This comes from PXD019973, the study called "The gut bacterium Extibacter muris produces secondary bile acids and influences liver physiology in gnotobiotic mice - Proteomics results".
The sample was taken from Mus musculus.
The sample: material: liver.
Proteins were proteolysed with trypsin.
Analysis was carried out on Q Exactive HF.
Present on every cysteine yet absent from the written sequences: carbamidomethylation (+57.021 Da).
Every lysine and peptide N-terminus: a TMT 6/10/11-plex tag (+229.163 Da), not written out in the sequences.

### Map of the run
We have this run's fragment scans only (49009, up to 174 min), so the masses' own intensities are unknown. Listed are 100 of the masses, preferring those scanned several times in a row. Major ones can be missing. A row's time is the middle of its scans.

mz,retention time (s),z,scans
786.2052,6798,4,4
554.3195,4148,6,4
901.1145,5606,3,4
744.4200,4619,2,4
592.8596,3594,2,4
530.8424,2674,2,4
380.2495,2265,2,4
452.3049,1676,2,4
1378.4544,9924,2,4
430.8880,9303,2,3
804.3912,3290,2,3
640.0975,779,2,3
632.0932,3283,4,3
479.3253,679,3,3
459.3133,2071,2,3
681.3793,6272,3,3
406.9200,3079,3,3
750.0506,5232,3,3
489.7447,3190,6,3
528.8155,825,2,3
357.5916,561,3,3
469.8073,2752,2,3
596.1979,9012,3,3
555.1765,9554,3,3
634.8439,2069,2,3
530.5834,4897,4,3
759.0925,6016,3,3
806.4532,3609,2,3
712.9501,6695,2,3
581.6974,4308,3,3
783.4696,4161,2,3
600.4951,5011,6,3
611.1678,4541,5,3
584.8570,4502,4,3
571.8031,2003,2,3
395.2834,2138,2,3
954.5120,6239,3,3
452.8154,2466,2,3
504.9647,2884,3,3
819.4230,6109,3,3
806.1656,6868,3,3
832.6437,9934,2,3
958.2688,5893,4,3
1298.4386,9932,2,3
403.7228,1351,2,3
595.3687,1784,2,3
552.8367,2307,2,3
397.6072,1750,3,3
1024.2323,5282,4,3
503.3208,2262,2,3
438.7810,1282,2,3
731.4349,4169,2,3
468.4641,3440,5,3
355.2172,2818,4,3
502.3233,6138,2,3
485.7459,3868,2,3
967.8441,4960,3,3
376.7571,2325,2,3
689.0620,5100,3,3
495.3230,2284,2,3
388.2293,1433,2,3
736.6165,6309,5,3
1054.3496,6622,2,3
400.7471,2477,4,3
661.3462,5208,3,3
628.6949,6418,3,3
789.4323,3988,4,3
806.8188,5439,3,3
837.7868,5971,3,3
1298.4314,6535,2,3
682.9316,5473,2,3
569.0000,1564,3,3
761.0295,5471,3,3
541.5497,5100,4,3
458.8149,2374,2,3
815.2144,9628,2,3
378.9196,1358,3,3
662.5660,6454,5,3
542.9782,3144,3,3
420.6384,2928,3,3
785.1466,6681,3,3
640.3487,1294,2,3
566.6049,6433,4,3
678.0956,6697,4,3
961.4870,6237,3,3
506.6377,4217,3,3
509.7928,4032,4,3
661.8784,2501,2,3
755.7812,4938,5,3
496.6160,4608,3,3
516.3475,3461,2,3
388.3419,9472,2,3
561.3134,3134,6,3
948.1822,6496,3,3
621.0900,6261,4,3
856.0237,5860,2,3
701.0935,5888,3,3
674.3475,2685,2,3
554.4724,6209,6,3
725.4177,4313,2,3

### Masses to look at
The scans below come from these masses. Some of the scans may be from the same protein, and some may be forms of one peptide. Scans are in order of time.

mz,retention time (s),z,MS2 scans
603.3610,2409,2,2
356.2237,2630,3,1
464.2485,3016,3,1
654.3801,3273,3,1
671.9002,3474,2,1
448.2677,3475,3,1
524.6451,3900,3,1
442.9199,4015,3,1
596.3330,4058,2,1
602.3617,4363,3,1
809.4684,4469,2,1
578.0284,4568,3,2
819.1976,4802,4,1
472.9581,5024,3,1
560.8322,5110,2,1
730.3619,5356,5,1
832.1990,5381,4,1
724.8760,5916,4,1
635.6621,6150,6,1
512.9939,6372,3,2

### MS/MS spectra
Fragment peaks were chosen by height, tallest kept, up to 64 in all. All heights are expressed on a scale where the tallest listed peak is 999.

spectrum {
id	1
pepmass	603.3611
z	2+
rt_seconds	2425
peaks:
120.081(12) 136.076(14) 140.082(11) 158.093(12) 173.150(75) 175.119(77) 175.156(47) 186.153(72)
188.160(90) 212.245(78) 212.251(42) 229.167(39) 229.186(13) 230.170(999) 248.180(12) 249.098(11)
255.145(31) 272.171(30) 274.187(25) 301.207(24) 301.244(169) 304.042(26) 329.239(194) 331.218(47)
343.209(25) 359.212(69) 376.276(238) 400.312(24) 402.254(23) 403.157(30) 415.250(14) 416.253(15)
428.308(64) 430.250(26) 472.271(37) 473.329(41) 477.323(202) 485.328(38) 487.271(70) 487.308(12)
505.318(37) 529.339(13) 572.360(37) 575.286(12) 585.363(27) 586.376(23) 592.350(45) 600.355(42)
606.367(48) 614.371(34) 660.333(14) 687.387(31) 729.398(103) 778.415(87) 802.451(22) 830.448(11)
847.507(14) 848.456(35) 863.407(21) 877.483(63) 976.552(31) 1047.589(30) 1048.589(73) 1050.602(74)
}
Match: VVGEDTK
Match confidence: very high
Fragment annotation:
mz,ion
230.17,intact tag
301.24,a1+
329.24,b1+
376.28,y1+
400.31,a2+
428.31,b2+
477.32,y2+
485.33,b3+
586.38,a4+
592.35,y3+
614.37,b4+
729.40,b5+
778.42,y5+
802.45,a6+
830.45,b6+
877.48,y6+
Looks chimeric with: EAGITEK [z=2] - b2+ 430.25, b3+ 487.27, y2+ 505.32, b4+ 600.36, y3+ 606.37, y6+ 847.51

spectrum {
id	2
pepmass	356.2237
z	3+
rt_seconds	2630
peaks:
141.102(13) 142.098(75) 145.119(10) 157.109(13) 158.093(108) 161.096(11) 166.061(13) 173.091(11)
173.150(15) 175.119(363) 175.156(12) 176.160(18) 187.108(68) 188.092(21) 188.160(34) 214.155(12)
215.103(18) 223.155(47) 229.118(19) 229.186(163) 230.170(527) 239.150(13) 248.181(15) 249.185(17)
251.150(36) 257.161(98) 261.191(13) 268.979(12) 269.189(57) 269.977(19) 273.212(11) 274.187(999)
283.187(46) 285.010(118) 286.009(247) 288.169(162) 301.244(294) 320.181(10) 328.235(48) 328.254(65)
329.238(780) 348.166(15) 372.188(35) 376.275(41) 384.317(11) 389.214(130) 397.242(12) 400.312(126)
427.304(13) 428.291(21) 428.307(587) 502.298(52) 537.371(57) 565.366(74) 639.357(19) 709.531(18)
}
Match: VVHLDVR
Match confidence: very high
Fragment annotation:
mz,ion
157.11,y1-H2O+
158.09,y1-NH3+
175.12,y1+
187.11,int. DV-CO
215.10,int. DV
223.16,int. HL-CO
229.12,int. LD
230.17,intact tag
251.15,int. HL
257.16,y2-NH3+
274.19,y2+
283.19,b3++
301.24,a1+
320.18,y5++
329.24,b1+
372.19,y3-NH3+
389.21,y3+
397.24,b5++
400.31,a2+
428.31,b2+
502.30,y4+
537.37,a3+
565.37,b3+
639.36,y5+

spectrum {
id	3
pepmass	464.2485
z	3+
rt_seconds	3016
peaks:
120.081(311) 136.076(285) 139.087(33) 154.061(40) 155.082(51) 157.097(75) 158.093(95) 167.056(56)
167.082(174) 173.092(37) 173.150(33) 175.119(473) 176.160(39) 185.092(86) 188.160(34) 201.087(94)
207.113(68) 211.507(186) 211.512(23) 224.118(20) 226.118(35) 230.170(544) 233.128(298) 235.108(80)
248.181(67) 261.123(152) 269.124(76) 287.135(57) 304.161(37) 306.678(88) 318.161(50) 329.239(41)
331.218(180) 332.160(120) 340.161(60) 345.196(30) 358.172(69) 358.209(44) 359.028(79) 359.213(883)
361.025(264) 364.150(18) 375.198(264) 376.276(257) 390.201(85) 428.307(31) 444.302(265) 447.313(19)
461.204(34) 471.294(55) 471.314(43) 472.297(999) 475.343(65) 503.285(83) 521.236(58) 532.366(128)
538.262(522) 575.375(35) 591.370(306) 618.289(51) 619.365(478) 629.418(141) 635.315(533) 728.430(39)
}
Match: ELFHPYAER
Match confidence: very high
Fragment annotation:
mz,ion
120.08,Imm-F
136.08,Imm-Y
158.09,y1-NH3+
173.09,int. AE-CO
175.12,y1+
201.09,int. AE
207.11,int. YA-CO
230.17,intact tag
235.11,int. YA
261.12,y4-NH3++
287.14,y2-NH3+
304.16,y2+
318.16,y5++
331.22,a1+
332.16,int. PYA
358.17,y3-NH3+
359.21,b1+
364.15,int. YAE
375.20,y3+
444.30,a2+
461.20,int. PYAE
472.30,b2+
521.24,y4-NH3+
538.26,y4+
591.37,a3+
618.29,y5-NH3+
619.37,b3+
635.32,y5+

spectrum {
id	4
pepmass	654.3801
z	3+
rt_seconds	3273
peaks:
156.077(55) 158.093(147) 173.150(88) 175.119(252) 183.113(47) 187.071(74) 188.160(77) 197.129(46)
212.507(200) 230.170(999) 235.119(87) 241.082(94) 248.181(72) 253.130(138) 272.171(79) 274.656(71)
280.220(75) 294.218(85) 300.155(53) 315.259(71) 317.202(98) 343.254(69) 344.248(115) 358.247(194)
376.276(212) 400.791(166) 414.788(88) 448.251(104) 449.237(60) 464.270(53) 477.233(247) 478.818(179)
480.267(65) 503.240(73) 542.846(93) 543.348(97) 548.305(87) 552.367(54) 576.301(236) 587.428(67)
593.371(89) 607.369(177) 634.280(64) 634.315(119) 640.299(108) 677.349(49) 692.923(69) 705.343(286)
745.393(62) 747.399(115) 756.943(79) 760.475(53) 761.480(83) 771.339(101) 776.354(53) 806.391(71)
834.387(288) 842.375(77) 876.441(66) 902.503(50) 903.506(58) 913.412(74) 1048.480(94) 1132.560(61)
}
Match: KQLQQELGEVSSR as its M+1 isotope
Match confidence: very high
Fragment annotation:
mz,ion
158.09,y1-NH3+
175.12,y1+
230.17,intact tag
294.22,b1++
300.16,int. ELG
358.25,b2++
414.79,b3++
448.25,y4+
478.82,b4++
542.85,b5++
543.35,b5++ iso1
587.43,b1+
607.37,b6++
634.32,y6+
747.40,y7+
756.94,b9++
876.44,y8+
1132.56,y10+

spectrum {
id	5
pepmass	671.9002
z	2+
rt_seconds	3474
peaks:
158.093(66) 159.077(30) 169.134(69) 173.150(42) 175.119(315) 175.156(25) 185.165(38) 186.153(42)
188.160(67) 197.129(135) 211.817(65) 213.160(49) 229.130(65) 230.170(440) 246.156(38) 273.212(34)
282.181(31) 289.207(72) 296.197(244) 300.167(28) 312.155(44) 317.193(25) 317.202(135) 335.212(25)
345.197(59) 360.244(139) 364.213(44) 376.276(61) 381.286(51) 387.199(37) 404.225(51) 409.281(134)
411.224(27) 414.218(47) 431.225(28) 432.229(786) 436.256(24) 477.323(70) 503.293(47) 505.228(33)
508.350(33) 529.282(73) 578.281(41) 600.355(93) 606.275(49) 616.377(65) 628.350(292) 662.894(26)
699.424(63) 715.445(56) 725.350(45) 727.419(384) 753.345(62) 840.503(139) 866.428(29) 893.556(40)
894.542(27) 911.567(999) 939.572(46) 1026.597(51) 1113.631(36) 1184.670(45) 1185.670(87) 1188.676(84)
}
Match: SDPVVIVSAAR
Match confidence: very high
Fragment annotation:
mz,ion
158.09,y1-NH3+
159.08,int. SA
169.13,int. PV-CO
175.12,y1+
185.17,int. VI-CO
197.13,int. PV
213.16,int. VI
229.13,y2-NH3+
230.17,intact tag
246.16,y2+
289.21,a1+
296.20,int. PVV
300.17,y3-NH3+
312.16,int. DPV
317.19,y3+
317.20,b1+
387.20,y4-NH3+
404.23,y4+
409.28,int. PVVI
411.22,int. DPVV
414.22,b2-H2O+
432.23,b2+
503.29,y5+
508.35,int. PVVIV
529.28,b3+
600.36,a4+
616.38,y6+
628.35,b4+
662.89,parent-H2O++
699.42,a5+
715.45,y7+
727.42,b5+
840.50,b6+
893.56,y9-H2O+
894.54,y9-NH3+
911.57,y9+
939.57,b7+
1026.60,b8+

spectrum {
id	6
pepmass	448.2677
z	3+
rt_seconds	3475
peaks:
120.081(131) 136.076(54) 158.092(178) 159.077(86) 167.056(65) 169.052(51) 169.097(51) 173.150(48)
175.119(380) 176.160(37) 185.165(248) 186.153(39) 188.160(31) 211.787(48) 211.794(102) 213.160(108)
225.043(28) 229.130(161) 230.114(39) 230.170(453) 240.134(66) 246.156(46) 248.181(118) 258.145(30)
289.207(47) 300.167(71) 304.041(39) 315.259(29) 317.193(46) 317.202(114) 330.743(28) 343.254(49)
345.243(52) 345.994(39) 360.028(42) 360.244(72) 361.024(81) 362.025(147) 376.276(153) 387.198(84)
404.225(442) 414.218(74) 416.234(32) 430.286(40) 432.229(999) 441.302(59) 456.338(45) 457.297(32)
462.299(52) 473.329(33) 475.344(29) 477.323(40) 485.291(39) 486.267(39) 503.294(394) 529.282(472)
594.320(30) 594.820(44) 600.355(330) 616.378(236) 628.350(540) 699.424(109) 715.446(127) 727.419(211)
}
The same neutral mass as scan 5, in a different charge state and at about the same time. The peaks in common include that scan's b5+, y1+, y2+, y3+, y4+, y5+, y6+ and y7+.
Match: SDPVVIVSAAR
Match confidence: very high
Fragment annotation:
mz,ion
158.09,y1-NH3+
159.08,int. SA
175.12,y1+
185.17,int. VI-CO
213.16,int. VI
229.13,y2-NH3+
230.11,int. SAA
230.17,intact tag
240.13,int. VSA-H2O
246.16,y2+
258.15,int. VSA
289.21,a1+
300.17,y3-NH3+
317.19,y3+
317.20,b1+
387.20,y4-NH3+
404.23,y4+
414.22,b2-H2O+
432.23,b2+
486.27,y5-NH3+
503.29,y5+
529.28,b3+
600.36,a4+
616.38,y6+
628.35,b4+
699.42,a5+
715.45,y7+
727.42,b5+

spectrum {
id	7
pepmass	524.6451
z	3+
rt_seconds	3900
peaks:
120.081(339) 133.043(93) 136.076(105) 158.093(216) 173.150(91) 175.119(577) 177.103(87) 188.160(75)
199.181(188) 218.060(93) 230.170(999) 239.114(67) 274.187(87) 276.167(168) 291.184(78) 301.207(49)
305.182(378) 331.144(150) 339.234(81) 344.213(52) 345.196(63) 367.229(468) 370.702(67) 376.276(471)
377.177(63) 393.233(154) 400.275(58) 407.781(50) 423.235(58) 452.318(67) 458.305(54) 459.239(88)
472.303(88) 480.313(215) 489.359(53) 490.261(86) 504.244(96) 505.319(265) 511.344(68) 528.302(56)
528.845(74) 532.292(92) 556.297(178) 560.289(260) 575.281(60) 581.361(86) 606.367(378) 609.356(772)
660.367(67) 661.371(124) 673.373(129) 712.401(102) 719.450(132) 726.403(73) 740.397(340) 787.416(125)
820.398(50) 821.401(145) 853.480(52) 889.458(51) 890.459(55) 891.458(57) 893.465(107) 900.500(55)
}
Match: HIEMILTEK
Match confidence: very high
Fragment annotation:
mz,ion
230.17,intact tag
305.18,b3++
339.23,a1+
367.23,b1+
370.70,b4++
376.28,y1+
452.32,a2+
480.31,b2+
505.32,y2+
581.36,a3+
606.37,y3+
609.36,b3+
712.40,a4+
719.45,y4+
740.40,b4+
853.48,b5+

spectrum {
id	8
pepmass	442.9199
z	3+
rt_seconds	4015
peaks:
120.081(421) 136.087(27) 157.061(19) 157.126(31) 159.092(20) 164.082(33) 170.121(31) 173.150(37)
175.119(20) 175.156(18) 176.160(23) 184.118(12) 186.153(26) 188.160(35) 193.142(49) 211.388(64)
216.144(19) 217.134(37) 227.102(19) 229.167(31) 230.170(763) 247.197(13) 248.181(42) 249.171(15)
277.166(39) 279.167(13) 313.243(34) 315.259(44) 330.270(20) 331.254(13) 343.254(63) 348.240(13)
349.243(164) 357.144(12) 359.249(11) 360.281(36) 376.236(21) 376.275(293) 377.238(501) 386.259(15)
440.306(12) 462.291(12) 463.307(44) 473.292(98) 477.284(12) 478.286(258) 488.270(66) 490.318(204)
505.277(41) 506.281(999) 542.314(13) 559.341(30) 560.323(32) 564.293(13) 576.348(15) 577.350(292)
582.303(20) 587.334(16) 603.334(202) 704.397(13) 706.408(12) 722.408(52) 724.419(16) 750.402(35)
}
Match: FEPFSNK
Match confidence: very high
Fragment annotation:
mz,ion
120.08,Imm-F
227.10,int. EP
230.17,intact tag
349.24,a1+
359.25,y1-NH3+
376.28,y1+
377.24,b1+
473.29,y2-NH3+
478.29,a2+
488.27,b2-H2O+
490.32,y2+
506.28,b2+
559.34,y3-H2O+
560.32,y3-NH3+
577.35,y3+
603.33,b3+
706.41,y4-H2O+
722.41,a4+
724.42,y4+
750.40,b4+

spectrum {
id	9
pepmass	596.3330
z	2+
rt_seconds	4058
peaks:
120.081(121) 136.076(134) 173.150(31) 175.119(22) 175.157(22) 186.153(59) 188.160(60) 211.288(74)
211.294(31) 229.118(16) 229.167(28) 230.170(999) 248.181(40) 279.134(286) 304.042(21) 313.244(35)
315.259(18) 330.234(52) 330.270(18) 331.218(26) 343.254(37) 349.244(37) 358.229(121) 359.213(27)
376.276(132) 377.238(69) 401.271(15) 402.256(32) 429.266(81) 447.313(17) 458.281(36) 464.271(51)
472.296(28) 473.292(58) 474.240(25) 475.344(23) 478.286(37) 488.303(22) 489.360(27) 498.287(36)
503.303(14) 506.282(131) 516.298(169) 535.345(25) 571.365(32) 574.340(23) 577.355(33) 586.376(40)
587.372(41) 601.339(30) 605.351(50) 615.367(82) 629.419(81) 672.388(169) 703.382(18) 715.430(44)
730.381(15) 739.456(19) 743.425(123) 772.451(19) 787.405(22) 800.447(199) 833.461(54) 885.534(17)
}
Match: QASVGAGIPY
Match confidence: very high
Fragment annotation:
mz,ion
136.08,Imm-Y
230.17,intact tag
279.13,y2+
330.23,a1+
358.23,b1+
401.27,a2+
429.27,b2+
488.30,a3+
498.29,b3-H2O+
516.30,b3+
587.37,a4+
615.37,b4+
672.39,b5+
715.43,a6+
743.43,b6+
772.45,a7+
800.45,b7+

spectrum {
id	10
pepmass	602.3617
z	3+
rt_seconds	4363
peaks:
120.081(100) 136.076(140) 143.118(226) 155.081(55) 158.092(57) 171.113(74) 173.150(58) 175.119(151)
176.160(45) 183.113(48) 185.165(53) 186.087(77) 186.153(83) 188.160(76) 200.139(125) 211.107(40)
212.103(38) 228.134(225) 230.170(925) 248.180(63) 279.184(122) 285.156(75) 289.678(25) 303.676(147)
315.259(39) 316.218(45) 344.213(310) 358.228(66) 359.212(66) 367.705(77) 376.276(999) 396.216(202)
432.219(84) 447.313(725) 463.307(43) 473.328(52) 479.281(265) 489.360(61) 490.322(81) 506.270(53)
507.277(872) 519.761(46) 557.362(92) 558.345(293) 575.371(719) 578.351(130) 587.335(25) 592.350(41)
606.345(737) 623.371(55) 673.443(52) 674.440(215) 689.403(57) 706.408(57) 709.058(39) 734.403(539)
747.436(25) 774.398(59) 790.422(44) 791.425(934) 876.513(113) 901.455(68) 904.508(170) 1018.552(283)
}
Match: NYVQGINLVQAK
Match confidence: very high
Fragment annotation:
mz,ion
136.08,Imm-Y
143.12,int. GI-CO
158.09,int. QG-CO
171.11,int. GI
186.09,int. QG
200.14,int. VQ-CO
228.13,int. VQ
230.17,intact tag
285.16,int. VQG
316.22,a1+
344.21,b1+
376.28,y1+
447.31,y2+
479.28,a2+
507.28,b2+
557.36,y3-H2O+
558.35,y3-NH3+
575.37,y3+
578.35,a3+
606.35,b3+
674.44,y4+
706.41,a4+
734.40,b4+
774.40,b5-NH3+
791.43,b5+
876.51,a6+
904.51,b6+
1018.55,b7+

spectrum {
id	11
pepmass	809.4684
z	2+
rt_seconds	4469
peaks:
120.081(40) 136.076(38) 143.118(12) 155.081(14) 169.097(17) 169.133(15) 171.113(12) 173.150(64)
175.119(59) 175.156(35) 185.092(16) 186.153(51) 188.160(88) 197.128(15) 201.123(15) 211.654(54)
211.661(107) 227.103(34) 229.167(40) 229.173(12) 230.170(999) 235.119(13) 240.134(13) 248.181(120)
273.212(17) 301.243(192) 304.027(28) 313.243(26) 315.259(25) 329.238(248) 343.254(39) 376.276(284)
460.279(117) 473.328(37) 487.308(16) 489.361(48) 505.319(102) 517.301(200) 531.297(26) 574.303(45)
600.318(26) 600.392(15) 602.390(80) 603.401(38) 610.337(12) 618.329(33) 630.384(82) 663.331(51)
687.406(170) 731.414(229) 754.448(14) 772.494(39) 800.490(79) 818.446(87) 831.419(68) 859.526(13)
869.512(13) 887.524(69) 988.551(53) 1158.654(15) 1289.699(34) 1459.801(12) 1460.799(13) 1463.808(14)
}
Match: VMGLGLSPEEK
Match confidence: very high
Fragment annotation:
mz,ion
143.12,int. GL-CO
171.11,int. GL
185.09,int. SP
201.12,int. LS
227.10,int. PE
230.17,intact tag
301.24,a1+
329.24,b1+
376.28,y1+
460.28,b2+
487.31,y2-H2O+
505.32,y2+
517.30,b3+
602.39,a4+
630.38,b4+
687.41,b5+
731.41,y4+
772.49,a6+
800.49,b6+
818.45,y5+
859.53,a7+
869.51,b7-H2O+
887.52,b7+
988.55,y7+
1158.65,y9+
1289.70,y10+

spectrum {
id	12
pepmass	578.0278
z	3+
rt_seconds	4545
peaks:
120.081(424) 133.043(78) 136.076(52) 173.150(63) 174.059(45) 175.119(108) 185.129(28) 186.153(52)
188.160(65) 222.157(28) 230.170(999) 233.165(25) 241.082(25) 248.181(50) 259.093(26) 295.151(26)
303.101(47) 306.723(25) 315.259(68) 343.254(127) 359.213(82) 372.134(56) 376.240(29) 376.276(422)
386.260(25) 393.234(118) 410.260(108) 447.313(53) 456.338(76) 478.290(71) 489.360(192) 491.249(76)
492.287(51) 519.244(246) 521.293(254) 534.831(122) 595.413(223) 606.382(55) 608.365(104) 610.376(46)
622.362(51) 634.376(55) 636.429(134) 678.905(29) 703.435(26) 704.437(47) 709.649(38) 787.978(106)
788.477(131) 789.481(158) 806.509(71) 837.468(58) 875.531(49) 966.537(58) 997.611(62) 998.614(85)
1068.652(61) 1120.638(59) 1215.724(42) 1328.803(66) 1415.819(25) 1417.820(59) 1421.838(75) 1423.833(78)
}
Match: ILRPGGCLFLK
Match confidence: very high
Fragment annotation:
mz,ion
120.08,Imm-F
133.04,Imm-C(cam)
230.17,intact tag
306.72,b3++
315.26,a1+
343.25,b1+
372.13,int. PGGC
376.28,y1+
456.34,b2+
489.36,y2+
492.29,b7++
595.41,b3-NH3+
622.36,b9++
636.43,y3+
678.91,b10++
806.51,b6-NH3+
966.54,b7-NH3+
1120.64,y8+

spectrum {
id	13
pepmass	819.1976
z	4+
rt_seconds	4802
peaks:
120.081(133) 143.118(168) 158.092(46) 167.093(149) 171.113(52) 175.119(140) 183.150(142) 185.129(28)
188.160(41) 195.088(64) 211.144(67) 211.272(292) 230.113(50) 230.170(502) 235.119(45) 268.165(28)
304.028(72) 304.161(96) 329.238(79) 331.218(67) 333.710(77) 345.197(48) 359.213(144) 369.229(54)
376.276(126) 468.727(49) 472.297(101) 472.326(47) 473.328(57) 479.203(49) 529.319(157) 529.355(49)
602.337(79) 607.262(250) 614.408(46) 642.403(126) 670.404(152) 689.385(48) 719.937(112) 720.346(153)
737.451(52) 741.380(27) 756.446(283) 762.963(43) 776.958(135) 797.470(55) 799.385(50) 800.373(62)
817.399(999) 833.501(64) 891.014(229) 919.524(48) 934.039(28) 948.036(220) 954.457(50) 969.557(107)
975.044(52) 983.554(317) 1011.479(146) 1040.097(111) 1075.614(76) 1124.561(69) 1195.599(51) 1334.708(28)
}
Match: ELGLNPEKVNIDGGAIALGHPLGASGCR
Match confidence: very high
Fragment annotation:
mz,ion
143.12,int. LG-CO
158.09,y1-NH3+
167.09,int. GH-CO
171.11,int. LG
175.12,y1+
183.15,int. PL-CO
185.13,int. AI
195.09,int. GH
211.14,int. PL
230.17,intact tag
235.12,int. HP
268.17,int. PLG
331.22,a1+
359.21,b1+
468.73,y9-H2O++
472.30,b2+
479.20,y4+
529.32,b3+
607.26,y6+
614.41,a4+
642.40,b4+
670.40,b8++
719.94,b9++
720.35,y7+
756.45,b5+
776.96,b10++
797.47,int. PEKVN
799.39,y8-H2O+
800.37,y8-NH3+
817.40,y8+
833.50,b11++
891.01,b12++
919.52,b13++
948.04,b14++
954.46,y9+
975.04,b15-NH3++
983.55,b15++
1011.48,y10+
1040.10,b16++
1075.61,b17++
1124.56,y11+
1195.60,y12+

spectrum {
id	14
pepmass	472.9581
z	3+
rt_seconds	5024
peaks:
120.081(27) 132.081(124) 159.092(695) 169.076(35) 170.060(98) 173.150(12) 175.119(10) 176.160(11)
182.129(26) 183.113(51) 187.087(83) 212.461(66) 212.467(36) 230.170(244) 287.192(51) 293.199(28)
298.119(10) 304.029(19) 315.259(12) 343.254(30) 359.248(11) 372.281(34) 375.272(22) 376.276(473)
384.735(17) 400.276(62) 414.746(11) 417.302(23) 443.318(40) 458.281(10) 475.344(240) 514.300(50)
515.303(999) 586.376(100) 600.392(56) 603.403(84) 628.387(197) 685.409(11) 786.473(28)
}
Match: GLDLWQVK
Match confidence: very high
Fragment annotation:
mz,ion
159.09,Imm-W
230.17,intact tag
287.19,b1+
359.25,y1-NH3+
372.28,a2+
376.28,y1+
400.28,b2+
475.34,y2+
515.30,b3+
586.38,y3-NH3+
600.39,a4+
603.40,y3+
628.39,b4+

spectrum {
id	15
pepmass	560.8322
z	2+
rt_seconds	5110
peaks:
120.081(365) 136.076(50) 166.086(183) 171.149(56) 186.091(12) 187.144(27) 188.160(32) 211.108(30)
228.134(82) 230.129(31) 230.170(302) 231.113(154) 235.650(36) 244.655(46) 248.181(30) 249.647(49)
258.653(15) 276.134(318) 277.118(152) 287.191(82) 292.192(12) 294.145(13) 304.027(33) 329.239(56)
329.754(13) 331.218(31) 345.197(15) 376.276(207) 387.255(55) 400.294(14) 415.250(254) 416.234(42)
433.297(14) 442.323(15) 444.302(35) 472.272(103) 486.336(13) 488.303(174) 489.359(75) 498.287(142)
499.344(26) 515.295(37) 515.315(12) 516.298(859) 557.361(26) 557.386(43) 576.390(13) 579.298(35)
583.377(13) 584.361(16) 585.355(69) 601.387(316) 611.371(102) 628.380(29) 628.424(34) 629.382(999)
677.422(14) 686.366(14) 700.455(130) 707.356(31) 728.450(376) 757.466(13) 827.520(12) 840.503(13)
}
Match: GQTLVVQF
Match confidence: very high
Fragment annotation:
mz,ion
120.08,Imm-F
166.09,y1+
228.13,int. VQ
230.17,intact tag
276.13,y2-H2O+
277.12,y2-NH3+
287.19,b1+
294.15,y2+
387.26,a2+
415.25,b2+
488.30,a3+
498.29,b3-H2O+
516.30,b3+
601.39,a4+
611.37,b4-H2O+
629.38,b4+
700.46,a5+
728.45,b5+
827.52,b6+

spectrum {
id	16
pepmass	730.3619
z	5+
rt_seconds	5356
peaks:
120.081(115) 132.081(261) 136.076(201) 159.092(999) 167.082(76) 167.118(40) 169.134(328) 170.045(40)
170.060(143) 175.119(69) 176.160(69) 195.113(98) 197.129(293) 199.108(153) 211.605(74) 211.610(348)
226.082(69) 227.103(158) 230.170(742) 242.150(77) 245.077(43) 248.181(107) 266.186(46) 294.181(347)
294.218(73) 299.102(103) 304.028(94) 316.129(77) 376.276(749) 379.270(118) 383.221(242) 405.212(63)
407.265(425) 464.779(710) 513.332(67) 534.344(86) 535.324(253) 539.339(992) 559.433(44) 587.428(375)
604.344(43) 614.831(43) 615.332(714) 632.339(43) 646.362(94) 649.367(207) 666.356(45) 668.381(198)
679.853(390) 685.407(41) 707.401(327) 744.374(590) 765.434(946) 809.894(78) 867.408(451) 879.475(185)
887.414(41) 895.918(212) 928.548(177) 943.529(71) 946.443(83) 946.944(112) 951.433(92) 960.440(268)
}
Match: KPEDWDEEMDGEWEPPVIQNPEYK
Match confidence: very high
Fragment annotation:
mz,ion
136.08,Imm-Y
159.09,Imm-W
167.12,int. PP-CO
169.13,int. PV-CO
195.11,int. PP
197.13,int. PV
199.11,int. PE-CO
227.10,int. PE
230.17,intact tag
242.15,int. IQ
245.08,int. ED
294.18,int. PPV
294.22,b1++
316.13,int. EW
376.28,y1+
383.22,y4++
407.27,b3++
464.78,b4++
535.32,int. PPVIQ
539.34,y2+
559.43,a1+
587.43,b1+
615.33,b6++
649.37,int. PPVIQN
668.38,y3+
679.85,b7++
707.40,y10++
744.37,b8++
765.43,y4+
809.89,b9++
867.41,b10++
879.48,y5+
895.92,b11++
928.55,b4+
951.43,b12-H2O++
960.44,b12++

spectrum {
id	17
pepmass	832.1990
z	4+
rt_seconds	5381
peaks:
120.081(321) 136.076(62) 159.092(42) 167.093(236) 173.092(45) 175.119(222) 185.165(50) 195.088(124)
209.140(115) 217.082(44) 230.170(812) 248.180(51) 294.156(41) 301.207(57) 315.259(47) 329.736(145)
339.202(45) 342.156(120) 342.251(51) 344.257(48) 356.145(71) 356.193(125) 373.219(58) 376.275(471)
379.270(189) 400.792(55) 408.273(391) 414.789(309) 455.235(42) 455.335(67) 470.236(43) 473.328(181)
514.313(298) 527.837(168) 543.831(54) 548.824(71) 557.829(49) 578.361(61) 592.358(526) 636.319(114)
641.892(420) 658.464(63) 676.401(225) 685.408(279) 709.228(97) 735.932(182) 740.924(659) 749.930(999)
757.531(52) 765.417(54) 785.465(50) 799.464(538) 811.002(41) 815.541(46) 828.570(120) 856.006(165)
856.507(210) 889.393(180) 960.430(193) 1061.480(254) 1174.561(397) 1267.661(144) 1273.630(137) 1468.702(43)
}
Match: AKVAPEEVSEVIFGHVLTAGCGQNPTR as its M+1 isotope
Match confidence: very high
Fragment annotation:
mz,ion
120.08,Imm-F
167.09,int. GH-CO
173.09,int. TA
175.12,y1+
195.09,int. GH
217.08,int. SE
230.17,intact tag
294.16,int. GHV
301.21,b1+
329.74,b2++
342.16,int. FGH
356.15,int. PEE
356.19,y3-NH3+
373.22,y3+
379.27,b3++
414.79,b4++
470.24,y4-NH3+
527.84,b6++
592.36,b7++
641.89,b8++
658.46,b2+
676.40,b9-H2O++
685.41,b9++
740.92,b10-H2O++
749.93,b10++
757.53,b3+
799.46,b11++
828.57,b4+
856.01,b12++
856.51,b12++ iso1
889.39,y8+
960.43,y9+
1061.48,y10+
1174.56,y11+
1273.63,y12+

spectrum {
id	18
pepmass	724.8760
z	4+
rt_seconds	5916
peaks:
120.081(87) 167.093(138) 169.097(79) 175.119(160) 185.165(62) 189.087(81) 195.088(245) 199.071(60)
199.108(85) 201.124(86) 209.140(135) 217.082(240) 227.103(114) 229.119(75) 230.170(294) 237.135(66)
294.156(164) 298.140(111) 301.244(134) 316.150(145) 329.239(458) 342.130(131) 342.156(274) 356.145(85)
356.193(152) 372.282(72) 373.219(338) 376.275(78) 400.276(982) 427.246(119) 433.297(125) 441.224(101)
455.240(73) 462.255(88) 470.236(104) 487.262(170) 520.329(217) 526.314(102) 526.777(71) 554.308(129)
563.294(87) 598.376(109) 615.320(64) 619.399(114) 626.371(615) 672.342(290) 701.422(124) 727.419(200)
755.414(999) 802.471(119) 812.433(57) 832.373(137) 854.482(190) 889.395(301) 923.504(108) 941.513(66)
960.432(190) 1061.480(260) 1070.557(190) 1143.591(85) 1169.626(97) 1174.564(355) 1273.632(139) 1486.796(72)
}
Match: VAPEEVSEVIFGHVLTAGCGQNPTR
Match confidence: very high
Fragment annotation:
mz,ion
120.08,Imm-F
167.09,int. GH-CO
169.10,int. AP
175.12,y1+
189.09,int. SE-CO
195.09,int. GH
199.07,int. SE-H2O
199.11,int. PT
201.12,int. EV-CO
209.14,int. HV-CO
217.08,int. SE
227.10,int. PE
229.12,int. EV
230.17,intact tag
237.14,int. HV
294.16,int. GHV
298.14,int. APE
301.24,a1+
316.15,int. EVS
329.24,b1+
342.16,int. FGH
356.15,int. PEE
356.19,y3-NH3+
372.28,a2+
373.22,y3+
400.28,b2+
441.22,int. FGHV
455.24,int. IFGH
470.24,y4-NH3+
487.26,y4+
598.38,a4+
615.32,y5+
626.37,b4+
672.34,y6+
727.42,a5+
755.41,b5+
812.43,b13++
832.37,y7+
854.48,b6+
889.40,y8+
923.50,b7-H2O+
941.51,b7+
960.43,y9+
1061.48,y10+
1070.56,b8+
1169.63,b9+
1174.56,y11+
1273.63,y12+
1486.80,b12+

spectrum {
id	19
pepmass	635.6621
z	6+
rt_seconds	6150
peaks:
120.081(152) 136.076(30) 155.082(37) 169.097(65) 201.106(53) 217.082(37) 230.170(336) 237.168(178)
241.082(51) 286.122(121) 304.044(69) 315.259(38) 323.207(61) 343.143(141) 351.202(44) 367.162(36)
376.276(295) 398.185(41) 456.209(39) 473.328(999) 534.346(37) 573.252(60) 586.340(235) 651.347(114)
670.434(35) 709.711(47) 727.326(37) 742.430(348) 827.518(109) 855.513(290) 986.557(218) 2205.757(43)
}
Match: IQDVGLMPMGGMVPGPVSAAAPASEAAEEEDVPK
Match confidence: low
Fragment annotation:
mz,ion
155.08,int. PG
169.10,int. AP
217.08,int. SE
230.17,intact tag
237.17,y2++
286.12,int. PMG
315.26,a1+
343.14,int. PMGG
351.20,int. VPGP
376.28,y1+
456.21,int. PASEA
473.33,y2+
573.25,int. PMGGMV
586.34,b3+
742.43,b5+
827.52,a6+
855.51,b6+
986.56,b7+

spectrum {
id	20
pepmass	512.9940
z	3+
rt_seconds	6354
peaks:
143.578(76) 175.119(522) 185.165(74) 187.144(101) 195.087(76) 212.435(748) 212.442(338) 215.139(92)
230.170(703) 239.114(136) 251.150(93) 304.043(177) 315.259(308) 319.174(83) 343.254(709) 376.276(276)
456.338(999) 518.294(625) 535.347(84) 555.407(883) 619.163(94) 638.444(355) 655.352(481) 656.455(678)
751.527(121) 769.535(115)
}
Match: ILVTLLHTLER
Match confidence: very high
Fragment annotation:
mz,ion
143.58,y2-H2O++
175.12,y1+
187.14,int. TL-CO
215.14,int. TL
230.17,intact tag
239.11,int. HT
251.15,int. LH
315.26,a1+
319.17,y5-H2O++
343.25,b1+
456.34,b2+
518.29,y4+
555.41,b3+
638.44,b4-H2O+
655.35,y5+
656.46,b4+
751.53,b5-H2O+
769.54,b5+

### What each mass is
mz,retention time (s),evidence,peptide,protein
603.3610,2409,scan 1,VVGEDTK,Apoa5
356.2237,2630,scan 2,VVHLDVR,Aifm1
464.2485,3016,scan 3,ELFHPYAER,Apoa5
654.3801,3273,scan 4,KQLQQELGEVSSR as its M+1 isotope,Apoa5
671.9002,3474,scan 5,SDPVVIVSAAR,Acat2
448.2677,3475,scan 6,SDPVVIVSAAR,Acat2
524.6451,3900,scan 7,HIEMILTEK,Rpl17
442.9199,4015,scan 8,FEPFSNK,Calr
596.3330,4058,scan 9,QASVGAGIPY,Acat2
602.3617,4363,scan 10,NYVQGINLVQAK,Mrpl12
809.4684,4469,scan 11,VMGLGLSPEEK,Aifm1
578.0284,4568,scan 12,ILRPGGCLFLK,Ciapin1
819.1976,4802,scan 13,ELGLNPEKVNIDGGAIALGHPLGASGCR,Acat2
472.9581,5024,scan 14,GLDLWQVK,Calr
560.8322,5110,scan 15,GQTLVVQF,Calr
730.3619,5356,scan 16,KPEDWDEEMDGEWEPPVIQNPEYK,Calr
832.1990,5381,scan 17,AKVAPEEVSEVIFGHVLTAGCGQNPTR as its M+1 isotope,Acat2
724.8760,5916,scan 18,VAPEEVSEVIFGHVLTAGCGQNPTR,Acat2
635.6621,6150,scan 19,IQDVGLMPMGGMVPGPVSAAAPASEAAEEEDVPK (uncertain),"Mrpl12, if the peptide is right"
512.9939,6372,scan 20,ILVTLLHTLER,Acat2

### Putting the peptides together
- Scans 1, 3 and 4: 3 peptides of Apolipoprotein A-V (Apoa5, Q8C7G5). These scans cover residues 89-101, 148-154 and 184-192 of its 368 residues.
- Scans 2 and 11: 2 peptides of Apoptosis-inducing factor 1, mitochondrial (Aifm1, Q9Z0X1). These scans cover residues 98-108 and 232-238 of its 612 residues.
- Scans 5, 6, 9, 13, 17, 18 and 20: 6 peptides of Acetyl-CoA acetyltransferase, cytosolic (Acat2, Q8CAY6). These scans cover residues 5-15, 45-81 and 334-372 of its 397 residues.
- Scans 8, 14, 15 and 16: 4 peptides of Calreticulin (Calr, P14211). These scans cover residues 81-95, 249-272 and 315-322 of its 416 residues.